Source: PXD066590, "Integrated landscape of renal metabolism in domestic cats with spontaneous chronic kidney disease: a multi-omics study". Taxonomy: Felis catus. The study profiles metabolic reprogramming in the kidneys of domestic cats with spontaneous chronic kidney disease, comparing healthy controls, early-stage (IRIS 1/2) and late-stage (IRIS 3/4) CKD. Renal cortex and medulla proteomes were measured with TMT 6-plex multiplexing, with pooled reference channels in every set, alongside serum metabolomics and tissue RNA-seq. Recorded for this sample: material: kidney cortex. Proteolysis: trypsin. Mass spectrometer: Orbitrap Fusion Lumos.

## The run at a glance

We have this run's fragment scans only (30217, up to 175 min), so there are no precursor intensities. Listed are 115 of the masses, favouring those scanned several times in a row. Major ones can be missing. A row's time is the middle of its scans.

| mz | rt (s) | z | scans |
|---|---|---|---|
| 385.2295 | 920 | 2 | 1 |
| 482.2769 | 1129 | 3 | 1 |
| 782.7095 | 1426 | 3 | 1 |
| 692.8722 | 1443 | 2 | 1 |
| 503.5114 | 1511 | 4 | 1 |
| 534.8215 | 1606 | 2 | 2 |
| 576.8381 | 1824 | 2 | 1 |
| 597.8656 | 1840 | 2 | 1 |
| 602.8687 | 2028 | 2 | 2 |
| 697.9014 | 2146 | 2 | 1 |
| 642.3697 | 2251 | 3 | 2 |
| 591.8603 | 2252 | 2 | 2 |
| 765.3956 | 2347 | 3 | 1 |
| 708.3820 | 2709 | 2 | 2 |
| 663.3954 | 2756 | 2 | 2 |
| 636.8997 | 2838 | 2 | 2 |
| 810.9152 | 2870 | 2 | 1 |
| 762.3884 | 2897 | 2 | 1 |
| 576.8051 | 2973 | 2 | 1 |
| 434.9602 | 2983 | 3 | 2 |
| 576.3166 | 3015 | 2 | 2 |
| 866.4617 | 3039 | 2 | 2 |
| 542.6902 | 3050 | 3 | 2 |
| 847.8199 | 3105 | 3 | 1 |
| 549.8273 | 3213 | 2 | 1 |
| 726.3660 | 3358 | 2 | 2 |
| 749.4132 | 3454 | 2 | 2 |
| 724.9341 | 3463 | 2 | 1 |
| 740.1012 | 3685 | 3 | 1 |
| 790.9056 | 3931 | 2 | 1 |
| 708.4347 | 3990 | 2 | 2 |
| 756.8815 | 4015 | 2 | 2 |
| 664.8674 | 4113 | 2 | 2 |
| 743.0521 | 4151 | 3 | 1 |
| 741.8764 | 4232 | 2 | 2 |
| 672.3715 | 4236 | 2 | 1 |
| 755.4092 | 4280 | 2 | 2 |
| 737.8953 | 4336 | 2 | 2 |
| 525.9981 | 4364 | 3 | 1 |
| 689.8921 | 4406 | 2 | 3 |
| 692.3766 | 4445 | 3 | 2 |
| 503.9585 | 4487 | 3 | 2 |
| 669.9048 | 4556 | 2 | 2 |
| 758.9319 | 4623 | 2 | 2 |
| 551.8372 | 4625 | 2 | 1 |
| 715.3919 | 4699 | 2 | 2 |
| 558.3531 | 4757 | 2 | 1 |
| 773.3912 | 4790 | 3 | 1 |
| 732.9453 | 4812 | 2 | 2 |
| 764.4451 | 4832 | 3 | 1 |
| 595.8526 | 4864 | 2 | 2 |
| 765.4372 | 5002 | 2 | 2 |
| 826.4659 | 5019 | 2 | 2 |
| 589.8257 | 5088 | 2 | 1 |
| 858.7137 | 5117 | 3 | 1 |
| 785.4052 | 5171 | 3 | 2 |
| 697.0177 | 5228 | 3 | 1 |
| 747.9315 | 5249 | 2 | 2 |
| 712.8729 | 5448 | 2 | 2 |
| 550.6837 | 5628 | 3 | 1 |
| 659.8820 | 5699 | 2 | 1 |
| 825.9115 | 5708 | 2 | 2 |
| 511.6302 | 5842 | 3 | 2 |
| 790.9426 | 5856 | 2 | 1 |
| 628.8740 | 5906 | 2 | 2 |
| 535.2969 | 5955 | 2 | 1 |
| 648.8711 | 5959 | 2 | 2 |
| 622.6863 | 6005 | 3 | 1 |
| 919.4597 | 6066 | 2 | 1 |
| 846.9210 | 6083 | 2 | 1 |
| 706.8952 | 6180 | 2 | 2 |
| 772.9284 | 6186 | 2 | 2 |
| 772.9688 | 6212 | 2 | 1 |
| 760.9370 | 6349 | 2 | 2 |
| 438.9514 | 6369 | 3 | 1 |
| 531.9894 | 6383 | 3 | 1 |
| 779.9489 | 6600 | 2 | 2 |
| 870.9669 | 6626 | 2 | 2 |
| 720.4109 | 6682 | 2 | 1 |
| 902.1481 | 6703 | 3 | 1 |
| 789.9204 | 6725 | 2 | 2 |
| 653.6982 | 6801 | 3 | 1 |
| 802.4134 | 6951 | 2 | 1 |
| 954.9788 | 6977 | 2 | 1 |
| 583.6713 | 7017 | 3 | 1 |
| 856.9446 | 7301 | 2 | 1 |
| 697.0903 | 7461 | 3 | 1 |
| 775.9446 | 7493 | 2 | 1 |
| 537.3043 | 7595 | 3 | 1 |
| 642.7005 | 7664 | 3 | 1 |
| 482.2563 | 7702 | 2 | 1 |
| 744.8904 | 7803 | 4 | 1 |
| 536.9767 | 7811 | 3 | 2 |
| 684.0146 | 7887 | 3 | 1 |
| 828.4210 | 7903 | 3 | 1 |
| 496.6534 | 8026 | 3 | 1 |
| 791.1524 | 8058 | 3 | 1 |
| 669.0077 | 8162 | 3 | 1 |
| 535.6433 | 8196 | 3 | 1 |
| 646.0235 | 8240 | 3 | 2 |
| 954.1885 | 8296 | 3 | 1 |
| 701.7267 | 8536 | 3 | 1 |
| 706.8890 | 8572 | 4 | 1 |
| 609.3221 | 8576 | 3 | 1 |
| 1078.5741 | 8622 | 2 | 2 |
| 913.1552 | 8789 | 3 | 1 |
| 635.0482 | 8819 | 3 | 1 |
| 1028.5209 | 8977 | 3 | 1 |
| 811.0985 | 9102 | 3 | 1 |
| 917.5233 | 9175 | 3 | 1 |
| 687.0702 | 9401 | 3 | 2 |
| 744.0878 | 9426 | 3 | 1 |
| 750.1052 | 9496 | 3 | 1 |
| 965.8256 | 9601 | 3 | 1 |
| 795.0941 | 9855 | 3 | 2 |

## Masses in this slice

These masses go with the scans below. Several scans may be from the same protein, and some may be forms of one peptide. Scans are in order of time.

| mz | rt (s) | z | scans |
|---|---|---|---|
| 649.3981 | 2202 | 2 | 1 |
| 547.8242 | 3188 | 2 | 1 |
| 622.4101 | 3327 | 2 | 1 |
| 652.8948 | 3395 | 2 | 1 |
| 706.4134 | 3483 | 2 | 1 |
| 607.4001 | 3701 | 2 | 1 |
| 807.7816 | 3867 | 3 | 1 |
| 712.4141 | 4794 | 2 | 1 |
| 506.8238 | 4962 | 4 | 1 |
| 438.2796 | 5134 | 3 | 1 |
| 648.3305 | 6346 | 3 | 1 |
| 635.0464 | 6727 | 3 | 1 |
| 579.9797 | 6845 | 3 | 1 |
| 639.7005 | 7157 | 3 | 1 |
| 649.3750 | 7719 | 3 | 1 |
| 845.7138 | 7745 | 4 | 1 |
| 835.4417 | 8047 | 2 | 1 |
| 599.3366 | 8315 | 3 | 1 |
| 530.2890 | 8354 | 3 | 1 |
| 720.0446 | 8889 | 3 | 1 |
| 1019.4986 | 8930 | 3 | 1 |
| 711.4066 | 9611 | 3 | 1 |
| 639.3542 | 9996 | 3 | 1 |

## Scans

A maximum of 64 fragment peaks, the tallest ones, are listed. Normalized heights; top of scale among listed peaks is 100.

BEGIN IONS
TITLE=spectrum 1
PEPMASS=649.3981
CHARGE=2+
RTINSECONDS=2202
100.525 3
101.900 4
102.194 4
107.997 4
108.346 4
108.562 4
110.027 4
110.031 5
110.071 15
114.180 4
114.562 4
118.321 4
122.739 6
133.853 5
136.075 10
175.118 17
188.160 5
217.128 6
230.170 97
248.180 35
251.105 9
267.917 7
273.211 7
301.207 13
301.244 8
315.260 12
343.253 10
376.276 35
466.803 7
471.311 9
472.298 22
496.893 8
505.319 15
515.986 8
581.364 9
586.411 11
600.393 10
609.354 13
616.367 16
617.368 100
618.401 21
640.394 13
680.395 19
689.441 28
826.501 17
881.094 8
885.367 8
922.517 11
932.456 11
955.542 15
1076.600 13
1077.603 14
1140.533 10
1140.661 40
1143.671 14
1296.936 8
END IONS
Labelled peaks: y1 +K(+229.16) at 376.28; y2 +E at 505.32; y3 +L at 618.40; y4 +A at 689.44; y5 +H at 826.50; y6 +E at 955.54; b1 +(+229.16)-L at 343.25; b2 +E at 472.30; b3 +H at 609.35; b4 +A at 680.40; b6 +LE at 922.52; y3-H2O at 600.39; a1 at 315.26; a3 at 581.36; parent-H2O++ at 640.39; immonium H at 110.07; whole tag at 230.17
Putative IDs:
* (+229.16)-LEHALEK(+229.16) | 99%

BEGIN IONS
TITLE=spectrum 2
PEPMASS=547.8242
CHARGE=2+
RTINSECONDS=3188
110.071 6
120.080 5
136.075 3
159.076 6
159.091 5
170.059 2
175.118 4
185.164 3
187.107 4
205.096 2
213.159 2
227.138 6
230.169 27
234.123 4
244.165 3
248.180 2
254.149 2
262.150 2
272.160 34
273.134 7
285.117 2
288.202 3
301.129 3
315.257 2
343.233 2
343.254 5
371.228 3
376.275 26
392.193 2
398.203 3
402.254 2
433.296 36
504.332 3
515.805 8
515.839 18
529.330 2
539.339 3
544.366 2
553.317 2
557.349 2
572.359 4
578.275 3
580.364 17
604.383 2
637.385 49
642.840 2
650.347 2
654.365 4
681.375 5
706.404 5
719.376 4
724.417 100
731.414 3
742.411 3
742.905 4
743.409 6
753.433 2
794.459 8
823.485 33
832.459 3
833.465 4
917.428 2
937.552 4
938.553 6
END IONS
Labelled peaks: y1 +K(+229.16) at 376.28; y2 +G at 433.30; y3 +F at 580.36; y4 +G at 637.39; y5 +S at 724.42; y6 +V at 823.49; b2 +TG at 159.08; b3 +I at 272.16; b4 +V at 371.23; b8 at 719.38; y5-H2O at 706.40; b3-H2O at 254.15; a3 at 244.17; a4 at 343.23; internal IV-CO at 185.16; internal VS at 187.11; internal GF at 205.10; internal IV at 213.16; immonium F at 120.08; whole tag at 230.17
Putative IDs:
* TGIVSGFGK(+229.16) | 99%

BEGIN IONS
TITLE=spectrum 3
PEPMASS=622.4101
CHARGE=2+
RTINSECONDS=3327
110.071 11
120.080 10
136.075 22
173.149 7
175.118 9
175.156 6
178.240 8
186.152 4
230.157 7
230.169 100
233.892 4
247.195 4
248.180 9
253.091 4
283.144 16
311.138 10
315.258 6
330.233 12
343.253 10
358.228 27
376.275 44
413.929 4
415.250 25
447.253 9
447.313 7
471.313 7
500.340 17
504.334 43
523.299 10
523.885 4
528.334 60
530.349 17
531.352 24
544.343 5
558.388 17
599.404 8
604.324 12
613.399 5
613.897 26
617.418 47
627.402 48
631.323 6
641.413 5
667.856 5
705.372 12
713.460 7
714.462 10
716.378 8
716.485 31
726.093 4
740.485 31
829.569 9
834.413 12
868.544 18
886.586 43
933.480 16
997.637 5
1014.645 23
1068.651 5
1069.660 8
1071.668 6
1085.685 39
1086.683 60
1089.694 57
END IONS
Labelled peaks: y1 +K(+229.16) at 376.28; y2 +Q at 504.33; y3 +I at 617.42; y4 +V at 716.49; y5 +L at 829.57; y6 +G at 886.59; b1 +(+229.16)-Q at 358.23; b2 +G at 415.25; b3 +L at 528.33; b4 +V at 627.40; b5 +I at 740.49; b6 +Q at 868.54; y3-H2O at 599.40; a1 at 330.23; a3 at 500.34; parent-H2O++ at 613.40; parent-NH3++ at 613.90; whole tag at 230.17
Putative IDs:
* (+229.16)-QGLVIQK(+229.16) | 99%

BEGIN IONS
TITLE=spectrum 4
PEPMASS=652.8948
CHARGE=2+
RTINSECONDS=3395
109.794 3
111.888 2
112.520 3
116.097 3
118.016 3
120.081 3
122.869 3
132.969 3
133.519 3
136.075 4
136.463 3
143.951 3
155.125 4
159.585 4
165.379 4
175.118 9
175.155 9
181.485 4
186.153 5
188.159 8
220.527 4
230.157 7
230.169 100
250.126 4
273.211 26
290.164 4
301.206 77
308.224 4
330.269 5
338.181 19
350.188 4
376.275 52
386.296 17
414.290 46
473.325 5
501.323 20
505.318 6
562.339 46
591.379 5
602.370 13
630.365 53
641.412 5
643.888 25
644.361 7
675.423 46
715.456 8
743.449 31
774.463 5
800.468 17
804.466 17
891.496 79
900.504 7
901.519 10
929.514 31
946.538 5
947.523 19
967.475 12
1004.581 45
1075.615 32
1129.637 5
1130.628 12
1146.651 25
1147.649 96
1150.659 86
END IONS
Labelled peaks: y1 +K(+229.16) at 376.28; y2 +E at 505.32; y3 +G at 562.34; y4 +L at 675.42; y5 +E at 804.47; y6 +S at 891.50; y7 +I at 1004.58; b1 +(+229.16)-A at 301.21; b2 +I at 414.29; b3 +S at 501.32; b4 +E at 630.37; b5 +L at 743.45; b6 +G at 800.47; b7 +E at 929.51; a1 at 273.21; a2 at 386.30; a3 at 473.33; a4 at 602.37; a5 at 715.46; a7 at 901.52; parent-H2O++ at 643.89; whole tag at 230.17
Putative IDs:
* (+229.16)-AISELGEK(+229.16) | 99%

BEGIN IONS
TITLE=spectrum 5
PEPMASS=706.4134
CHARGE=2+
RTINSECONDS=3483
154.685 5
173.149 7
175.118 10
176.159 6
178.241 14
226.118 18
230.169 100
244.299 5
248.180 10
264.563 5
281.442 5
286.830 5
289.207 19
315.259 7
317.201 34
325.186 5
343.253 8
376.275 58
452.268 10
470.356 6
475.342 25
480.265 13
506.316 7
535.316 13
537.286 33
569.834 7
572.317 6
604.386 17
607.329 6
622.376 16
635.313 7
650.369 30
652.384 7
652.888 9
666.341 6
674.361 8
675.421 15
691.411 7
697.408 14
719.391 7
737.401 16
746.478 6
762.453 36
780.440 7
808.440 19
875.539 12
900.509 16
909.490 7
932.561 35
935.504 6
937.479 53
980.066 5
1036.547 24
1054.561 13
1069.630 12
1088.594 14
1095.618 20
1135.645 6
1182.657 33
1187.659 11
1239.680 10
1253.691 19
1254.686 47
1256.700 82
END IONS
Labelled peaks: y1 +K(+229.16) at 376.28; y2 +V at 475.34; y3 +E at 604.39; y4 +A at 675.42; y5 +S at 762.45; y6 +L at 875.54; y7 +G at 932.56; y8 +Y at 1095.62; b1 +(+229.16)-S at 317.20; b2 +Y at 480.27; b3 +G at 537.29; b4 +L at 650.37; b5 +S at 737.40; b6 +A at 808.44; b7 +E at 937.48; b8 +V at 1036.55; b5-H2O at 719.39; a1 at 289.21; a2 at 452.27; a4 at 622.38; a6 at 780.44; a7 at 909.49; parent-H2O++ at 697.41; whole tag at 230.17
Putative IDs:
* (+229.16)-SYGLSAEVK(+229.16) | 99%

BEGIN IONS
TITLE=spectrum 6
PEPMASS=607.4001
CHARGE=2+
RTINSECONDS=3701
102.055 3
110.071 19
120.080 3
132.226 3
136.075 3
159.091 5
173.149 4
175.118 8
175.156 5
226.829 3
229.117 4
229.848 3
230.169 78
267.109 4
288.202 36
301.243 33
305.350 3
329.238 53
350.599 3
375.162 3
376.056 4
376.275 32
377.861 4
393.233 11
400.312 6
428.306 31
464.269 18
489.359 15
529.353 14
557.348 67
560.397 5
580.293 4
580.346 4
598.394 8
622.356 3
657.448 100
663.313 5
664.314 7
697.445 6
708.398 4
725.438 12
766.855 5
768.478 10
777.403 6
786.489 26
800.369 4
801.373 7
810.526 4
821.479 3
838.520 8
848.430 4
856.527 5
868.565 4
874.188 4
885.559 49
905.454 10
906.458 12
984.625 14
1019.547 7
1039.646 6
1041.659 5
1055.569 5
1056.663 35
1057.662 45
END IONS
Labelled peaks: y1 +K(+229.16) at 376.28; y2 +L at 489.36; y3 +A at 560.40; y4 +P at 657.45; y5 +E at 786.49; y6 +V at 885.56; b1 +(+229.16)-V at 329.24; b2 +V at 428.31; b3 +E at 557.35; b5 +PA at 725.44; b6 +L at 838.52; y5-H2O at 768.48; a1 at 301.24; a2 at 400.31; a3 at 529.35; a5 at 697.45; a6 at 810.53; parent-H2O++ at 598.39; internal VE at 229.12; immonium E at 102.06; whole tag at 230.17
Putative IDs:
* (+229.16)-VVEPALK(+229.16) | 99%

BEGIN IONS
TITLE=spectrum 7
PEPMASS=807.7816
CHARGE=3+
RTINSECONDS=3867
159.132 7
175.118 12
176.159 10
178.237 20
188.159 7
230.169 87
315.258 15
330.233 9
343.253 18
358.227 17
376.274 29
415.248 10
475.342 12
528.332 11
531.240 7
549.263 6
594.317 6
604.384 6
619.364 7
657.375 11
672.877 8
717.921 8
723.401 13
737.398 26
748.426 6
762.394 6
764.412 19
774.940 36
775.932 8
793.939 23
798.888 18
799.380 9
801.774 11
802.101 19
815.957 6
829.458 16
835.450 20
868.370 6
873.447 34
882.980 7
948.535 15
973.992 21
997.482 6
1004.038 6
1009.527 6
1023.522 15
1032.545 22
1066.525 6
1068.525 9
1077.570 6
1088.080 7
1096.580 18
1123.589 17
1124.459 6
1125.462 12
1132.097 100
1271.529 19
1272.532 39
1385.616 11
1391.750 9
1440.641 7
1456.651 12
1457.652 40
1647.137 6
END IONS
Labelled peaks: y1 +K(+229.16) at 376.27; y2 +V at 475.34; y3 +E at 604.38; y4 +C(+57.02) at 764.41; y5 +A at 835.45; y6 +L at 948.54; y7 +E at 1077.57; y8++ +K(+229.16) at 717.92; y9++ +N at 774.94; y11++ +TD at 882.98; y13++ +LE at 1004.04; y14++ +G at 1032.55; b1 +(+229.16)-Q at 358.23; b2 +G at 415.25; b3 +L at 528.33; b4 +E at 657.38; b6 +TD at 873.45; b8++ +NK(+229.16) at 672.88; b9++ +E at 737.40; b10++ +L at 793.94; b11++ +A at 829.46; b13++ +C(+57.02)E at 973.99; b14++ +V at 1023.52; a1 at 330.23; parent-H2O+++ at 801.77; parent-NH3+++ at 802.10; whole tag at 230.17
Putative IDs:
* (+229.16)-QGLETDNK(+229.16)ELAC(+57.02)EVK(+229.16) | 99%

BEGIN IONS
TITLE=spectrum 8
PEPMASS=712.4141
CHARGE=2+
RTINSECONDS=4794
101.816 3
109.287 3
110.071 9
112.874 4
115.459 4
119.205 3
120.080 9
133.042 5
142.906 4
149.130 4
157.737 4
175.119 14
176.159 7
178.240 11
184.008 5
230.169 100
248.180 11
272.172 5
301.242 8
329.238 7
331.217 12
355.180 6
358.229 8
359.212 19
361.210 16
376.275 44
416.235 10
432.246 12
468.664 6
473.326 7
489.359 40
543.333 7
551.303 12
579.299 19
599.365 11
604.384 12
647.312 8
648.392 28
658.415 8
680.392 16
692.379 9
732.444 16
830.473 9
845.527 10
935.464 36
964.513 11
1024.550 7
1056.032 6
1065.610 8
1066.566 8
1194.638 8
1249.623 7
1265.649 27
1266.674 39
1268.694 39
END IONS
Labelled peaks: y1 +K(+229.16) at 376.28; y2 +L at 489.36; y3 +D at 604.38; y4 +Q at 732.44; y5 +I at 845.53; y7 +GY at 1065.61; b1 +(+229.16)-E at 359.21; b2 +G at 416.24; b3 +Y at 579.30; b4 +I at 692.38; b6 +QD at 935.46; a1 at 331.22; a3 at 551.30; whole tag at 230.17
Putative IDs:
* (+229.16)-EGYIQDLK(+229.16) | 99%

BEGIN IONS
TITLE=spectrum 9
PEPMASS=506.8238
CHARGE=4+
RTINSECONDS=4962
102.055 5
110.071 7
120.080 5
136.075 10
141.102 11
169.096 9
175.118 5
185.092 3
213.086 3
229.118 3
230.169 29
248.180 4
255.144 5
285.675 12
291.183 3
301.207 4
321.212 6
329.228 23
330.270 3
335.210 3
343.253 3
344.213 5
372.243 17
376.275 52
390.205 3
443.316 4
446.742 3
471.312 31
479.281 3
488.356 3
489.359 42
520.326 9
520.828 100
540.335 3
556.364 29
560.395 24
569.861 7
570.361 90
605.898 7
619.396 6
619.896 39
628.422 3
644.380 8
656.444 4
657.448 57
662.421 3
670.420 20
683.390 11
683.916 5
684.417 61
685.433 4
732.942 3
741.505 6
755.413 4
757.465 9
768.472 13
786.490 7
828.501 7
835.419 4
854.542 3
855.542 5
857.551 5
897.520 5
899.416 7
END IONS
Compared with scan 6, the neutral mass is about 810.48 Da heavier. The peaks in common include scan 6's y1, y2, y3, y4 and y5.
Labelled peaks: y1 +K(+229.16) at 376.28; y2 +L at 489.36; y3 +A at 560.40; y4 +P at 657.45; y4++ at 329.23; y5 +E at 786.49; b1 +(+229.16)-A at 301.21; b2 +A at 372.24; b3 +V at 471.31; b5 +PD at 683.39; b6++ +K(+229.16) at 520.83; b7++ +V at 570.36; b8++ +V at 619.90; b9++ +E at 684.42; b10++ +P at 732.94; a3 at 443.32; internal PA-CO at 141.10; internal PA at 169.10; internal PD-CO at 185.09; internal PD at 213.09; internal VE at 229.12; internal PDK(+229.16)VVE at 897.52; immonium E at 102.06; whole tag at 230.17
Putative IDs:
* (+229.16)-AAVPDK(+229.16)VVEPALK(+229.16) | 99%

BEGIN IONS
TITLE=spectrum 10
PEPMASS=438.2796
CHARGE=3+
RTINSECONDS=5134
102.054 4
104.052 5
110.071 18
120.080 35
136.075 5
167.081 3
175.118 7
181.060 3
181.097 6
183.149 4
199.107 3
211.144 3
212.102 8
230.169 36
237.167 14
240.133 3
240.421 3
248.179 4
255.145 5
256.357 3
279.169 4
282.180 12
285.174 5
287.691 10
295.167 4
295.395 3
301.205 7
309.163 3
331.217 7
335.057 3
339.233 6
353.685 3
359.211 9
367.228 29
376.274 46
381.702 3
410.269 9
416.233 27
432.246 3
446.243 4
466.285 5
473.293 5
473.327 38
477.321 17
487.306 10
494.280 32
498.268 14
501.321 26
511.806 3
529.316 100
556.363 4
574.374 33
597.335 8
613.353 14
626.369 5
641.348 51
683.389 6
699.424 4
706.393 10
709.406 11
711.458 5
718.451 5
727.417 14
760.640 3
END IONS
Labelled peaks: y1 +K(+229.16) at 376.27; y2 +T at 477.32; y3 +P at 574.37; y3++ at 287.69; b1 +(+229.16)-E at 359.21; b2 +G at 416.23; b3 +I at 529.32; b4 +P at 626.37; y3-H2O at 556.36; a1 at 331.22; a3 at 501.32; immonium E at 102.05; whole tag at 230.17
Putative IDs:
* (+229.16)-EGIPLPTK(+229.16) | 99%

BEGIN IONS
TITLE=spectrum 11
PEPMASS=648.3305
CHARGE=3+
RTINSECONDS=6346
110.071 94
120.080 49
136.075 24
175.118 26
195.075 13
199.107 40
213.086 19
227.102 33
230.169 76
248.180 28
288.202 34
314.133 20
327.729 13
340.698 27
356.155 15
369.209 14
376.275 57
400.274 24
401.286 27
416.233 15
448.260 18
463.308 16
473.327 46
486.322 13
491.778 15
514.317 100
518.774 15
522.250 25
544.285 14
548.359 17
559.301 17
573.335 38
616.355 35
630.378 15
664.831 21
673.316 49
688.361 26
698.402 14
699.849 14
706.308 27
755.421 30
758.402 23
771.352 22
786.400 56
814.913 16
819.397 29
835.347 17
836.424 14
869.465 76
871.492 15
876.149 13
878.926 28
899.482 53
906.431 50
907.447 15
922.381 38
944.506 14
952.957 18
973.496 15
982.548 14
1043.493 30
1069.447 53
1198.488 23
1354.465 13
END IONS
Labelled peaks: y1 +R at 175.12; y2 +L at 288.20; y3 +L at 401.29; y5 +GD at 573.34; y6 +N(+0.98) at 688.36; y7 +M at 819.40; y8 +S at 906.43; y9 +H at 1043.49; y9++ at 522.25; b2 +(+229.16)-EG at 416.23; b4 +PC(+57.02) at 673.32; b5 +L at 786.40; b6 +I at 899.48; b7++ +H at 518.77; b12++ at 771.35; a5 at 758.40; a6 at 871.49; immonium H at 110.07; whole tag at 230.17
Putative IDs:
* (+229.16)-EGPC(+57.02)LIHSMN(+0.98)GDLLR isolated at M+1 | 90%

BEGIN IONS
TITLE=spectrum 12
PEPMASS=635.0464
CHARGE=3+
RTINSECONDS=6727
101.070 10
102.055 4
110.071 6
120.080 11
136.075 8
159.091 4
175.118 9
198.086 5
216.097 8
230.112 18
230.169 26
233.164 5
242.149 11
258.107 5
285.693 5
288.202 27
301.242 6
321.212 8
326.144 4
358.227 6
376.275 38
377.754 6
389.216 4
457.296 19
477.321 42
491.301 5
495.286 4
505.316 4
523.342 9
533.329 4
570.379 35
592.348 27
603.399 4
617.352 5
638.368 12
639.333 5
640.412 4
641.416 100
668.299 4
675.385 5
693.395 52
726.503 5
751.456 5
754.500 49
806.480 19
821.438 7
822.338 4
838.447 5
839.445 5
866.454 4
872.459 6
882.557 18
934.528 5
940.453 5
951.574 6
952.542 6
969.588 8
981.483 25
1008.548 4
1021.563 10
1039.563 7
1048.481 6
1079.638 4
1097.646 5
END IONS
Labelled peaks: y1 +K(+229.16) at 376.28; y2 +T at 477.32; y3 +D at 592.35; y4 +T at 693.40; y5 +L at 806.48; y7 +SQ at 1021.56; b1 +(+229.16)-Q at 358.23; b2 +V at 457.30; b3 +L at 570.38; b4 +A at 641.42; b5 +L at 754.50; b6 +Q at 882.56; b7 +S at 969.59; b8 +Q at 1097.65; y4-H2O at 675.39; b7-H2O at 951.57; b8-H2O at 1079.64; a5 at 726.50; internal QS-H2O at 198.09; internal QS at 216.10; internal LQ at 242.15; immonium Q at 101.07; whole tag at 230.17
Putative IDs:
* (+229.16)-QVLALQSQLTDTK(+229.16) | 99%

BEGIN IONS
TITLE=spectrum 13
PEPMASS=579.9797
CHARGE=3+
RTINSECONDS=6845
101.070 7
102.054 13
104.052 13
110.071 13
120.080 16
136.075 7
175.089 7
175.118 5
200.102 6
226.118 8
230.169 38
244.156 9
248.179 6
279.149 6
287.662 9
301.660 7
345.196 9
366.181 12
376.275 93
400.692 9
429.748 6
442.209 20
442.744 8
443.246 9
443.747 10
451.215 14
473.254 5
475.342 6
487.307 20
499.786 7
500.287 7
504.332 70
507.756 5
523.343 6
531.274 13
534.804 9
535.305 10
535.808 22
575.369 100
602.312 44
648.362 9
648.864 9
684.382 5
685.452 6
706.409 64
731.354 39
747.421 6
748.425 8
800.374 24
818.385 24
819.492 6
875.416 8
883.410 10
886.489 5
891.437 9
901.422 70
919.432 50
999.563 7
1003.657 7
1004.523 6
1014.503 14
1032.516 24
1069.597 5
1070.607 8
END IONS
Labelled peaks: y1 +K(+229.16) at 376.28; y2 +Q at 504.33; y3 +A at 575.37; y4 +M at 706.41; y5 +L at 819.49; b1 +(+229.16)-D at 345.20; b2 +W at 531.27; b3 +A at 602.31; b4 +E at 731.35; b5 +S at 818.39; b6 +T at 919.43; b7 +L at 1032.52; y2-NH3 at 487.31; y2-NH3++ at 244.16; b5-H2O at 800.37; b6-H2O at 901.42; b7-H2O at 1014.50; a6 at 891.44; a7 at 1004.52; internal AQ at 200.10; immonium Q at 101.07; immonium E at 102.05; immonium M at 104.05; whole tag at 230.17
Putative IDs:
* (+229.16)-DWAESTLMAQK(+229.16) | 99%

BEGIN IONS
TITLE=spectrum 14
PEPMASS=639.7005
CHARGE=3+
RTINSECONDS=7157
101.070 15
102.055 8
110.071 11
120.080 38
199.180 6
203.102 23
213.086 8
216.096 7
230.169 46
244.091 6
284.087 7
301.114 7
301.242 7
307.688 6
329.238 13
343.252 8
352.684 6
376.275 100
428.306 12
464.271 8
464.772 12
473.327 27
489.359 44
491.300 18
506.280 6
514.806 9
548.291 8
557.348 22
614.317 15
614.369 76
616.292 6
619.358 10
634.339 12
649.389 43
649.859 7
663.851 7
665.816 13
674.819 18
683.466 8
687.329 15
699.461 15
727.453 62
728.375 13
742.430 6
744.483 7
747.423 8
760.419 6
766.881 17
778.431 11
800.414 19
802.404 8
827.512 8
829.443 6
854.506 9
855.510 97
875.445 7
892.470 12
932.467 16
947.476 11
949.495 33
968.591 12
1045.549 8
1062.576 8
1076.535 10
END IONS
Labelled peaks: y1 +K(+229.16) at 376.28; y2 +L at 489.36; y3 +C(+57.02) at 649.39; y4 +E at 778.43; y5 +N at 892.47; y6 +G at 949.50; y7 +I at 1062.58; b1 +(+229.16)-V at 329.24; b2 +V at 428.31; b3 +E at 557.35; b4 +G at 614.37; b5 +L at 727.45; b6 +Q at 855.51; b7 +I at 968.59; y4-H2O at 760.42; y5-NH3 at 875.45; y6-NH3 at 932.47; y7-NH3 at 1045.55; a1 at 301.24; a5 at 699.46; a6 at 827.51; internal NE-CO at 216.10; internal NE at 244.09; internal GNE at 301.11; immonium Q at 101.07; immonium E at 102.06; whole tag at 230.17
Putative IDs:
* (+229.16)-VVEGLQIGNEC(+57.02)LK(+229.16) | 99%

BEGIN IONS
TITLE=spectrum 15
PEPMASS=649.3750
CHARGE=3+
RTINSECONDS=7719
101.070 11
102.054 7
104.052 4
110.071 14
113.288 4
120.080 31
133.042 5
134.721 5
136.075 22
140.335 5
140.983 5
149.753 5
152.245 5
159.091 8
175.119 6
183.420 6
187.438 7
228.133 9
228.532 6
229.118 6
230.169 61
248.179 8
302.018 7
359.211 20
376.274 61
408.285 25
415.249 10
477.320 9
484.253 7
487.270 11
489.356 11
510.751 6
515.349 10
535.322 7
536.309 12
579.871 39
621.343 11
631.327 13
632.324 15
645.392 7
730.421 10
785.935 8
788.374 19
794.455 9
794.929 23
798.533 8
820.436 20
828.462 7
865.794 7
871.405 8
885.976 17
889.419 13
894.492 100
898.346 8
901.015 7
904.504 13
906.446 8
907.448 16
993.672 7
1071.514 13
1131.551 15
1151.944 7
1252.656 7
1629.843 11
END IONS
Labelled peaks: y1 +K(+229.16) at 376.27; y5++ at 408.29; y8++ +TIE at 579.87; y10++ +WD at 730.42; y11++ +Q at 794.46; b1 +(+229.16)-E at 359.21; b2 +Q at 487.27; b4 +WD at 788.37; b5 +T at 889.42; b7 +IE at 1131.55; y2-NH3 at 515.35; y5-NH3 at 798.53; b5-H2O at 871.41; immonium Q at 101.07; immonium E at 102.05; immonium W at 159.09; whole tag at 230.17
Putative IDs:
* (+229.16)-EQWDTIEGLIRK(+229.16) | 99%

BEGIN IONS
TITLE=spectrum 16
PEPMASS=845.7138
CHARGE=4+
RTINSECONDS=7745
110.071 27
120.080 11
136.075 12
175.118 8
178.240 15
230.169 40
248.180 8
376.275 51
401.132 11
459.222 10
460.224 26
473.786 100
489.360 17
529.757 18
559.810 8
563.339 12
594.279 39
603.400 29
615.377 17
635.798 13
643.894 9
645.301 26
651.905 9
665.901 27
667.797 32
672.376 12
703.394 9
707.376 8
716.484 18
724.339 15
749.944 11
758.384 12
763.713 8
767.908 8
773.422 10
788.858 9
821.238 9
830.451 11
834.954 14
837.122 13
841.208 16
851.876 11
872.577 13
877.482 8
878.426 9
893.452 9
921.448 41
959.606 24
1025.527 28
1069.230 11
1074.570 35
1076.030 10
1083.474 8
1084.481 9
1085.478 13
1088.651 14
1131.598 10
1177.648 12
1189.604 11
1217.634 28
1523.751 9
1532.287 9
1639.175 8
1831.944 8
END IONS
Labelled peaks: y1 +K(+229.16) at 376.28; y5++ at 473.79; y7++ +GD at 559.81; y11++ at 767.91; y16++ at 1025.53; b2 +(+229.16)-DD at 460.22; b4 +VI at 672.38; b5 +T at 773.42; b7++ +VK(+229.16) at 615.38; b8++ +T at 665.90; b10++ +PA at 749.94; b19++ at 1217.63; parent-H2O++++ at 841.21; immonium F at 120.08; whole tag at 230.17
Putative IDs:
* (+229.16)-DDVITVK(+229.16)TPAFAESVTEGDVRWEK(+229.16) | 90%

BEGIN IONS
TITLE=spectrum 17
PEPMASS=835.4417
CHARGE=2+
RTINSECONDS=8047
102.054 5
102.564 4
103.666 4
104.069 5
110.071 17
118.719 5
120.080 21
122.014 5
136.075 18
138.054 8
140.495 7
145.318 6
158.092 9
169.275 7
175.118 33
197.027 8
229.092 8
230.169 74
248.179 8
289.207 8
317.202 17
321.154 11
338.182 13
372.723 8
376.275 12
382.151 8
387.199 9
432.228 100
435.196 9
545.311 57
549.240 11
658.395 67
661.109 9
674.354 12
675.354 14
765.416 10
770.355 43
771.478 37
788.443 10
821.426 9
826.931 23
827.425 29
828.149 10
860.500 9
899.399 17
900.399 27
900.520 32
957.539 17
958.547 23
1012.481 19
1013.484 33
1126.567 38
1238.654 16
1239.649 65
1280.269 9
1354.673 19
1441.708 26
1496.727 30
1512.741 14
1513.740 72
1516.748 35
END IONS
Labelled peaks: y1 +R at 175.12; y2 +Y at 338.18; y6 at 770.36; y7 +E at 899.40; y8 +L at 1012.48; y10 +LL at 1238.65; b1 +(+229.16)-S at 317.20; b2 +D at 432.23; b3 +L at 545.31; b4 +L at 658.40; b5 +L at 771.48; b6 +E at 900.52; b7 +G at 957.54; y1-NH3 at 158.09; y2-NH3 at 321.15; y3-NH3 at 435.20; y4-NH3 at 549.24; a1 at 289.21; parent-NH3++ at 826.93; internal NN at 229.09; immonium E at 102.05; immonium F at 120.08; immonium Y at 136.08; whole tag at 230.17; parent-NH3++ 13C at 827.43
Putative IDs:
* (+229.16)-SDLLLEGFNNYR | 99%

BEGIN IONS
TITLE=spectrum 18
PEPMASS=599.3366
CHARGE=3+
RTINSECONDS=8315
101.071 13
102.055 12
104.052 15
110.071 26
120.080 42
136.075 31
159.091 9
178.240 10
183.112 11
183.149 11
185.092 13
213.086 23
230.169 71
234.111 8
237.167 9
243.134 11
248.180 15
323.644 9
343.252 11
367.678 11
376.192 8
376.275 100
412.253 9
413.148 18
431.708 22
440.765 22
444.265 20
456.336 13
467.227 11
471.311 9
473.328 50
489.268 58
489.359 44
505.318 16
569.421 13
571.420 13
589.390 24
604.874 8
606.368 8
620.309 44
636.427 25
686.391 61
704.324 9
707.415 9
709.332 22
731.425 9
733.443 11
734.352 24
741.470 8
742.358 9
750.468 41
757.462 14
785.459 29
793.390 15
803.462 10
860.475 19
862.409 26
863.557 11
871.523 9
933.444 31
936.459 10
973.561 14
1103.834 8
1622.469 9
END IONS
Labelled peaks: y1 +K(+229.16) at 376.28; y2 +I at 489.36; y3 +F at 636.43; y4 +N at 750.47; y5 +L at 863.56; b3 +(+229.16)-MGA at 489.27; b4 +M at 620.31; b5 +N at 734.35; b6 +Q at 862.41; b7 +A at 933.44; y4-NH3 at 733.44; immonium Q at 101.07; immonium M at 104.05; immonium F at 120.08; whole tag at 230.17
Putative IDs:
* (+229.16)-MGAMNQALNFIK(+229.16) | 99%
Likely co-fragmented peptide: (+229.16)-M(+15.99)QLLEIITTEK(+229.16)/3 at m/z 598.35, with y2 at 505.32; y3 at 606.37; y4 at 707.42; b5 at 860.48; b6 at 973.56

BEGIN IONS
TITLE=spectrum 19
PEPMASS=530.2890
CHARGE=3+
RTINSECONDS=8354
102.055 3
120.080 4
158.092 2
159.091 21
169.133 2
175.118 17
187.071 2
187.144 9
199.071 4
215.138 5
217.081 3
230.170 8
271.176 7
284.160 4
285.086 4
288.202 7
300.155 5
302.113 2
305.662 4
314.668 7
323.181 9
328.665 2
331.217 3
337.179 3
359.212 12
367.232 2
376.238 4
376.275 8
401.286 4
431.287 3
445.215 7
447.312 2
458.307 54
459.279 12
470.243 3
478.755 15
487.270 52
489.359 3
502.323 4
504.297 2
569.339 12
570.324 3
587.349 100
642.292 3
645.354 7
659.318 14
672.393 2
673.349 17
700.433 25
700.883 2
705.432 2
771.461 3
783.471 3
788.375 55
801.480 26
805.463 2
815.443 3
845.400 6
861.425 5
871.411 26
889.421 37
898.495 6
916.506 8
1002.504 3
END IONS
Compared with scan 15, the neutral mass is about 357.26 Da lighter. Recurring here: that scan's b1, b2, b4 and b5.
Labelled peaks: y1 +R at 175.12; y2 +I at 288.20; y3 +L at 401.29; y4 +G at 458.31; y5 +E at 587.35; y6 +I at 700.43; y7 +T at 801.48; y8 +D at 916.51; b1 +(+229.16)-E at 359.21; b2 +Q at 487.27; b3 +W at 673.35; b4 +D at 788.38; b5 +T at 889.42; b6 +I at 1002.50; y1-NH3 at 158.09; y2-NH3 at 271.18; y5-H2O at 569.34; y5-NH3 at 570.32; y7-H2O at 783.47; y8-H2O at 898.50; b2-NH3 at 470.24; b5-H2O at 871.41; a1 at 331.22; a2 at 459.28; a3 at 645.35; a5 at 861.43; internal EG at 187.07; internal TI-CO at 187.14; internal DT-H2O at 199.07; internal TI at 215.14; internal DT at 217.08; internal IEG at 300.16; internal WD at 302.11; immonium E at 102.06; immonium W at 159.09; whole tag at 230.17
Putative IDs:
* (+229.16)-EQWDTIEGLIR | 99%

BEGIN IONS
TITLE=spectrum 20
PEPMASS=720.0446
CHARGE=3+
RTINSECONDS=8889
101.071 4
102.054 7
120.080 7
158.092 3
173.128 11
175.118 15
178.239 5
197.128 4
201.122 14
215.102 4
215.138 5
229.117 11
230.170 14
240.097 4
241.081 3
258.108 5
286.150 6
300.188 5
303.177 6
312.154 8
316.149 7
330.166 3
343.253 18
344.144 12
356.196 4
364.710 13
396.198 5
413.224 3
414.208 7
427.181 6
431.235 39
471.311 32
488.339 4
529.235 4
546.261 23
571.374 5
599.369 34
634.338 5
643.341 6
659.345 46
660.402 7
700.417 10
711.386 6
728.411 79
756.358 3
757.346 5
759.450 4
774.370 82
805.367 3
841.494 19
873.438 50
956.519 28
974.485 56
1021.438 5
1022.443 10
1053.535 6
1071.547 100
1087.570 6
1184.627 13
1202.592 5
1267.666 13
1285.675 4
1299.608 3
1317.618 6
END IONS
Labelled peaks: y1 +R at 175.12; y2 +Q at 303.18; y3 +Q at 431.24; y4 +D at 546.26; y5 +L at 659.35; y6 +D at 774.37; y7 +V at 873.44; y8 +T at 974.49; y9 +L at 1087.57; y10 +D at 1202.59; y11 +D at 1317.62; b1 +(+229.16)-L at 343.25; b2 +Q at 471.31; b3 +Q at 599.37; b4 +E at 728.41; b5 +L at 841.49; b6 +D at 956.52; b7 +D at 1071.55; b8 +L at 1184.63; b9 +T at 1285.68; y1-NH3 at 158.09; y2-NH3 at 286.15; y3-H2O at 413.22; y3-NH3 at 414.21; y4-NH3 at 529.24; y6-H2O at 756.36; y6-NH3 at 757.35; y11-H2O at 1299.61; b4-NH3 at 711.39; b7-H2O at 1053.54; b9-H2O at 1267.67; a3 at 571.37; a4 at 700.42; internal TV-CO at 173.13; internal LT-H2O at 197.13; internal TV at 201.12; internal VD at 215.10; internal LT at 215.14; internal LD at 229.12; internal QE-H2O at 240.10; internal QE at 258.11; internal DLT-H2O at 312.15; internal TVD at 316.15; internal DLT at 330.17; internal LDD at 344.14; immonium Q at 101.07; immonium E at 102.05; whole tag at 230.17
Putative IDs:
* (+229.16)-LQQELDDLTVDLDQQR | 99%

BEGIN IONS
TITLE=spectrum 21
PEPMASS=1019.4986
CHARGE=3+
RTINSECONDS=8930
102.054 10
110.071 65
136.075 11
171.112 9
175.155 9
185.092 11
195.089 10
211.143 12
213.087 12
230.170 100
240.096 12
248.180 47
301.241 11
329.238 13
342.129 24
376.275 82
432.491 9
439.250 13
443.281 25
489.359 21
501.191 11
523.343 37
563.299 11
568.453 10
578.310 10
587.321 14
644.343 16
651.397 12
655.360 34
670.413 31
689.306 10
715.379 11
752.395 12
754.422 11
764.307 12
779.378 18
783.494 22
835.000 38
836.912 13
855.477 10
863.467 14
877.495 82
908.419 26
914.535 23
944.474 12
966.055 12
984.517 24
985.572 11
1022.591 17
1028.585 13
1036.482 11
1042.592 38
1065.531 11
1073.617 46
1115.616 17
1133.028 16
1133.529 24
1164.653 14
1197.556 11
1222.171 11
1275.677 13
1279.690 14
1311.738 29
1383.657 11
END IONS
Labelled peaks: none made
Putative IDs: no peptide assigned

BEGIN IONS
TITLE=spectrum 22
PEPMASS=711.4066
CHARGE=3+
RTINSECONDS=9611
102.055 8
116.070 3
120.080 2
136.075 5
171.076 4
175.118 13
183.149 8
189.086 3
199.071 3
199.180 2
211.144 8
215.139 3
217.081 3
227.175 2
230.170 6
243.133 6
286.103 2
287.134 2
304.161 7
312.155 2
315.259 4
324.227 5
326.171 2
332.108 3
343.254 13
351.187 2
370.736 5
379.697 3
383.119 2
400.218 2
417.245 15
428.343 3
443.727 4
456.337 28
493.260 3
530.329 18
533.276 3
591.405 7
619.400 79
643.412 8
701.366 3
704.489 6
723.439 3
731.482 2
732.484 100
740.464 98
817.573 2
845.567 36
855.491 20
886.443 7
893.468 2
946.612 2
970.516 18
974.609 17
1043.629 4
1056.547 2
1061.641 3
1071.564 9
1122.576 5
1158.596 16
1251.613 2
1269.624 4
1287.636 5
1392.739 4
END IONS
Labelled peaks: y1 +R at 175.12; y2 +E at 304.16; y3 +I at 417.25; y4 +I at 530.33; y5 +I at 643.41; y6 +P at 740.46; y6++ at 370.74; y7 +D at 855.49; y8 +D at 970.52; y9 +T at 1071.56; y10 +S at 1158.60; y11 +E at 1287.64; b1 +(+229.16)-L at 343.25; b2 +L at 456.34; b3 +Y at 619.40; b4 +L at 732.48; b5 +L at 845.57; b6 +E at 974.61; b7 +S at 1061.64; b10 +TDD at 1392.74; y2-NH3 at 287.13; y3-NH3 at 400.22; y6-NH3 at 723.44; y11-H2O at 1269.62; b7-H2O at 1043.63; a1 at 315.26; a2 at 428.34; a3 at 591.41; a4 at 704.49; a5 at 817.57; a6 at 946.61; internal ST-H2O at 171.08; internal PI-CO at 183.15; internal ST at 189.09; internal ES-H2O at 199.07; internal LL-CO at 199.18; internal PI at 211.14; internal LE-CO at 215.14; internal ES at 217.08; internal LL at 227.18; internal LE at 243.13; internal PII at 324.23; internal DPI at 326.17; internal TDD at 332.11; immonium E at 102.06; immonium Y at 136.08; whole tag at 230.17
Putative IDs:
* (+229.16)-LLYLLESTDDPIIIER | 99%

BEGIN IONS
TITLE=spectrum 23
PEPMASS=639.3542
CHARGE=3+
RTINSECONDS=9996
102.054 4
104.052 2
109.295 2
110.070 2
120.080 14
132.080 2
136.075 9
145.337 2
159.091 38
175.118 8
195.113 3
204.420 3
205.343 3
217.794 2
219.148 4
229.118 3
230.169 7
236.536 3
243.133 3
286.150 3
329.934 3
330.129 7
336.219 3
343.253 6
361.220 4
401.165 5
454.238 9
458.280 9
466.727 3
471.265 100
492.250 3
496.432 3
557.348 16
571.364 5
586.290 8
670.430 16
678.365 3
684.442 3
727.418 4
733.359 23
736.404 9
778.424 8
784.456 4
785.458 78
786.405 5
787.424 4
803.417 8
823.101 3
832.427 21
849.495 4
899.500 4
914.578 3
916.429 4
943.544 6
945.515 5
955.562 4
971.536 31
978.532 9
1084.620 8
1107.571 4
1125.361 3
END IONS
Labelled peaks: y1 +R at 175.12; y4 +PAQ at 471.27; y5 +D at 586.29; y6 +F at 733.36; y7 +V at 832.43; y8 +L at 945.52; b1 +(+229.16)-I at 343.25; b2 +D at 458.28; b3 +V at 557.35; b4 +I at 670.43; b5 +D at 785.46; b6 +W at 971.54; b7 +L at 1084.62; y2-NH3 at 286.15; y4-NH3 at 454.24; a6 at 943.54; internal ID at 229.12; immonium F at 120.08; immonium W at 159.09; whole tag at 230.17
Putative IDs:
* (+229.16)-IDVIDWLVFDPAQR | 99%

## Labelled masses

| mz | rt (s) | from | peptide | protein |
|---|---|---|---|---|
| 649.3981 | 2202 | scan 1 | (+229.16)-LEHALEK(+229.16) | LRBA |
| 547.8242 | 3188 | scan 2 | TGIVSGFGK(+229.16) | F10 |
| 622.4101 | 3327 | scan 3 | (+229.16)-QGLVIQK(+229.16) | VIL1 |
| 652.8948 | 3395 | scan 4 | (+229.16)-AISELGEK(+229.16) | DLST |
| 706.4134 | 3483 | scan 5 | (+229.16)-SYGLSAEVK(+229.16) | CNN3 |
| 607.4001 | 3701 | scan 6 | (+229.16)-VVEPALK(+229.16) | VIL1 |
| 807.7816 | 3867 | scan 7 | (+229.16)-QGLETDNK(+229.16)ELAC(+57.02)EVK(+229.16) | MYH10 |
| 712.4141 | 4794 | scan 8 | (+229.16)-EGYIQDLK(+229.16) | EXOC2 |
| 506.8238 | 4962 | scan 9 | (+229.16)-AAVPDK(+229.16)VVEPALK(+229.16) | VIL1 |
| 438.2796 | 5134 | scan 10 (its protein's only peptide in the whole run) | (+229.16)-EGIPLPTK(+229.16) | MRPL11 (rests on one peptide) |
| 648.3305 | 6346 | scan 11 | (+229.16)-EGPC(+57.02)LIHSMN(+0.98)GDLLR isolated at M+1 | LRBA |
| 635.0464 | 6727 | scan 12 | (+229.16)-QVLALQSQLTDTK(+229.16) | MYH10 |
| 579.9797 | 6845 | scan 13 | (+229.16)-DWAESTLMAQK(+229.16) | F10 |
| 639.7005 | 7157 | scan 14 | (+229.16)-VVEGLQIGNEC(+57.02)LK(+229.16) | CHMP6 |
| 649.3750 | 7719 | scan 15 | (+229.16)-EQWDTIEGLIRK(+229.16) | NADK |
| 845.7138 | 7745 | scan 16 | (+229.16)-DDVITVK(+229.16)TPAFAESVTEGDVRWEK(+229.16) | DLST |
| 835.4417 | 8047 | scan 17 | (+229.16)-SDLLLEGFNNYR | MYH10 |
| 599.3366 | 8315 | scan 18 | (+229.16)-MGAMNQALNFIK(+229.16) | VIL1 |
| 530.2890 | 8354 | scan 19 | (+229.16)-EQWDTIEGLIR | NADK |
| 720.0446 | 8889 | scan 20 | (+229.16)-LQQELDDLTVDLDQQR | MYH10 |
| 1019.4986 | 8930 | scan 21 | unknown | - |
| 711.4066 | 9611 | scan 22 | (+229.16)-LLYLLESTDDPIIIER | LYPLA2 |
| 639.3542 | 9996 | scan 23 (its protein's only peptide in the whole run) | (+229.16)-IDVIDWLVFDPAQR | NUP107 (rests on one peptide) |

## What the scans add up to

- Scans 1 and 11: 2 peptides of LPS responsive beige-like anchor protein (LRBA, A0ABI7YHW0). These scans cover residues 1802-1808 and 2726-2740 of its 2871 residues.
- Scans 2 and 13: 2 peptides of Coagulation factor X (F10, A0ABI7Y8P5). These scans cover residues 350-369 of its 477 residues.
- Scans 3, 6, 9 and 18: 4 peptides of Villin-1 (VIL1, A0ABI7YPH3). These scans cover residues 113-119, 238-250 and 309-320 of its 827 residues.
- Scans 4 and 16: 2 peptides of Dihydrolipoyllysine-residue succinyltransferase component of 2-oxoglutarate dehydrogenase complex, mitochondrial (DLST, A0ABI8ACZ6). These scans cover residues 73-96 and 352-359 of its 459 residues.
- Scans 7, 12, 17 and 20: 4 peptides of Myosin heavy chain 10 (MYH10, A0ABI7YZ31). These scans cover residues 337-348, 1267-1281, 1405-1417 and 1465-1480 of its 2016 residues.
- Scans 15 and 19: 2 peptides of 2,4-dienoyl-CoA reductase 1 (NADK, A0ABI7YMC4). These scans cover residues 517-528 of its 532 residues.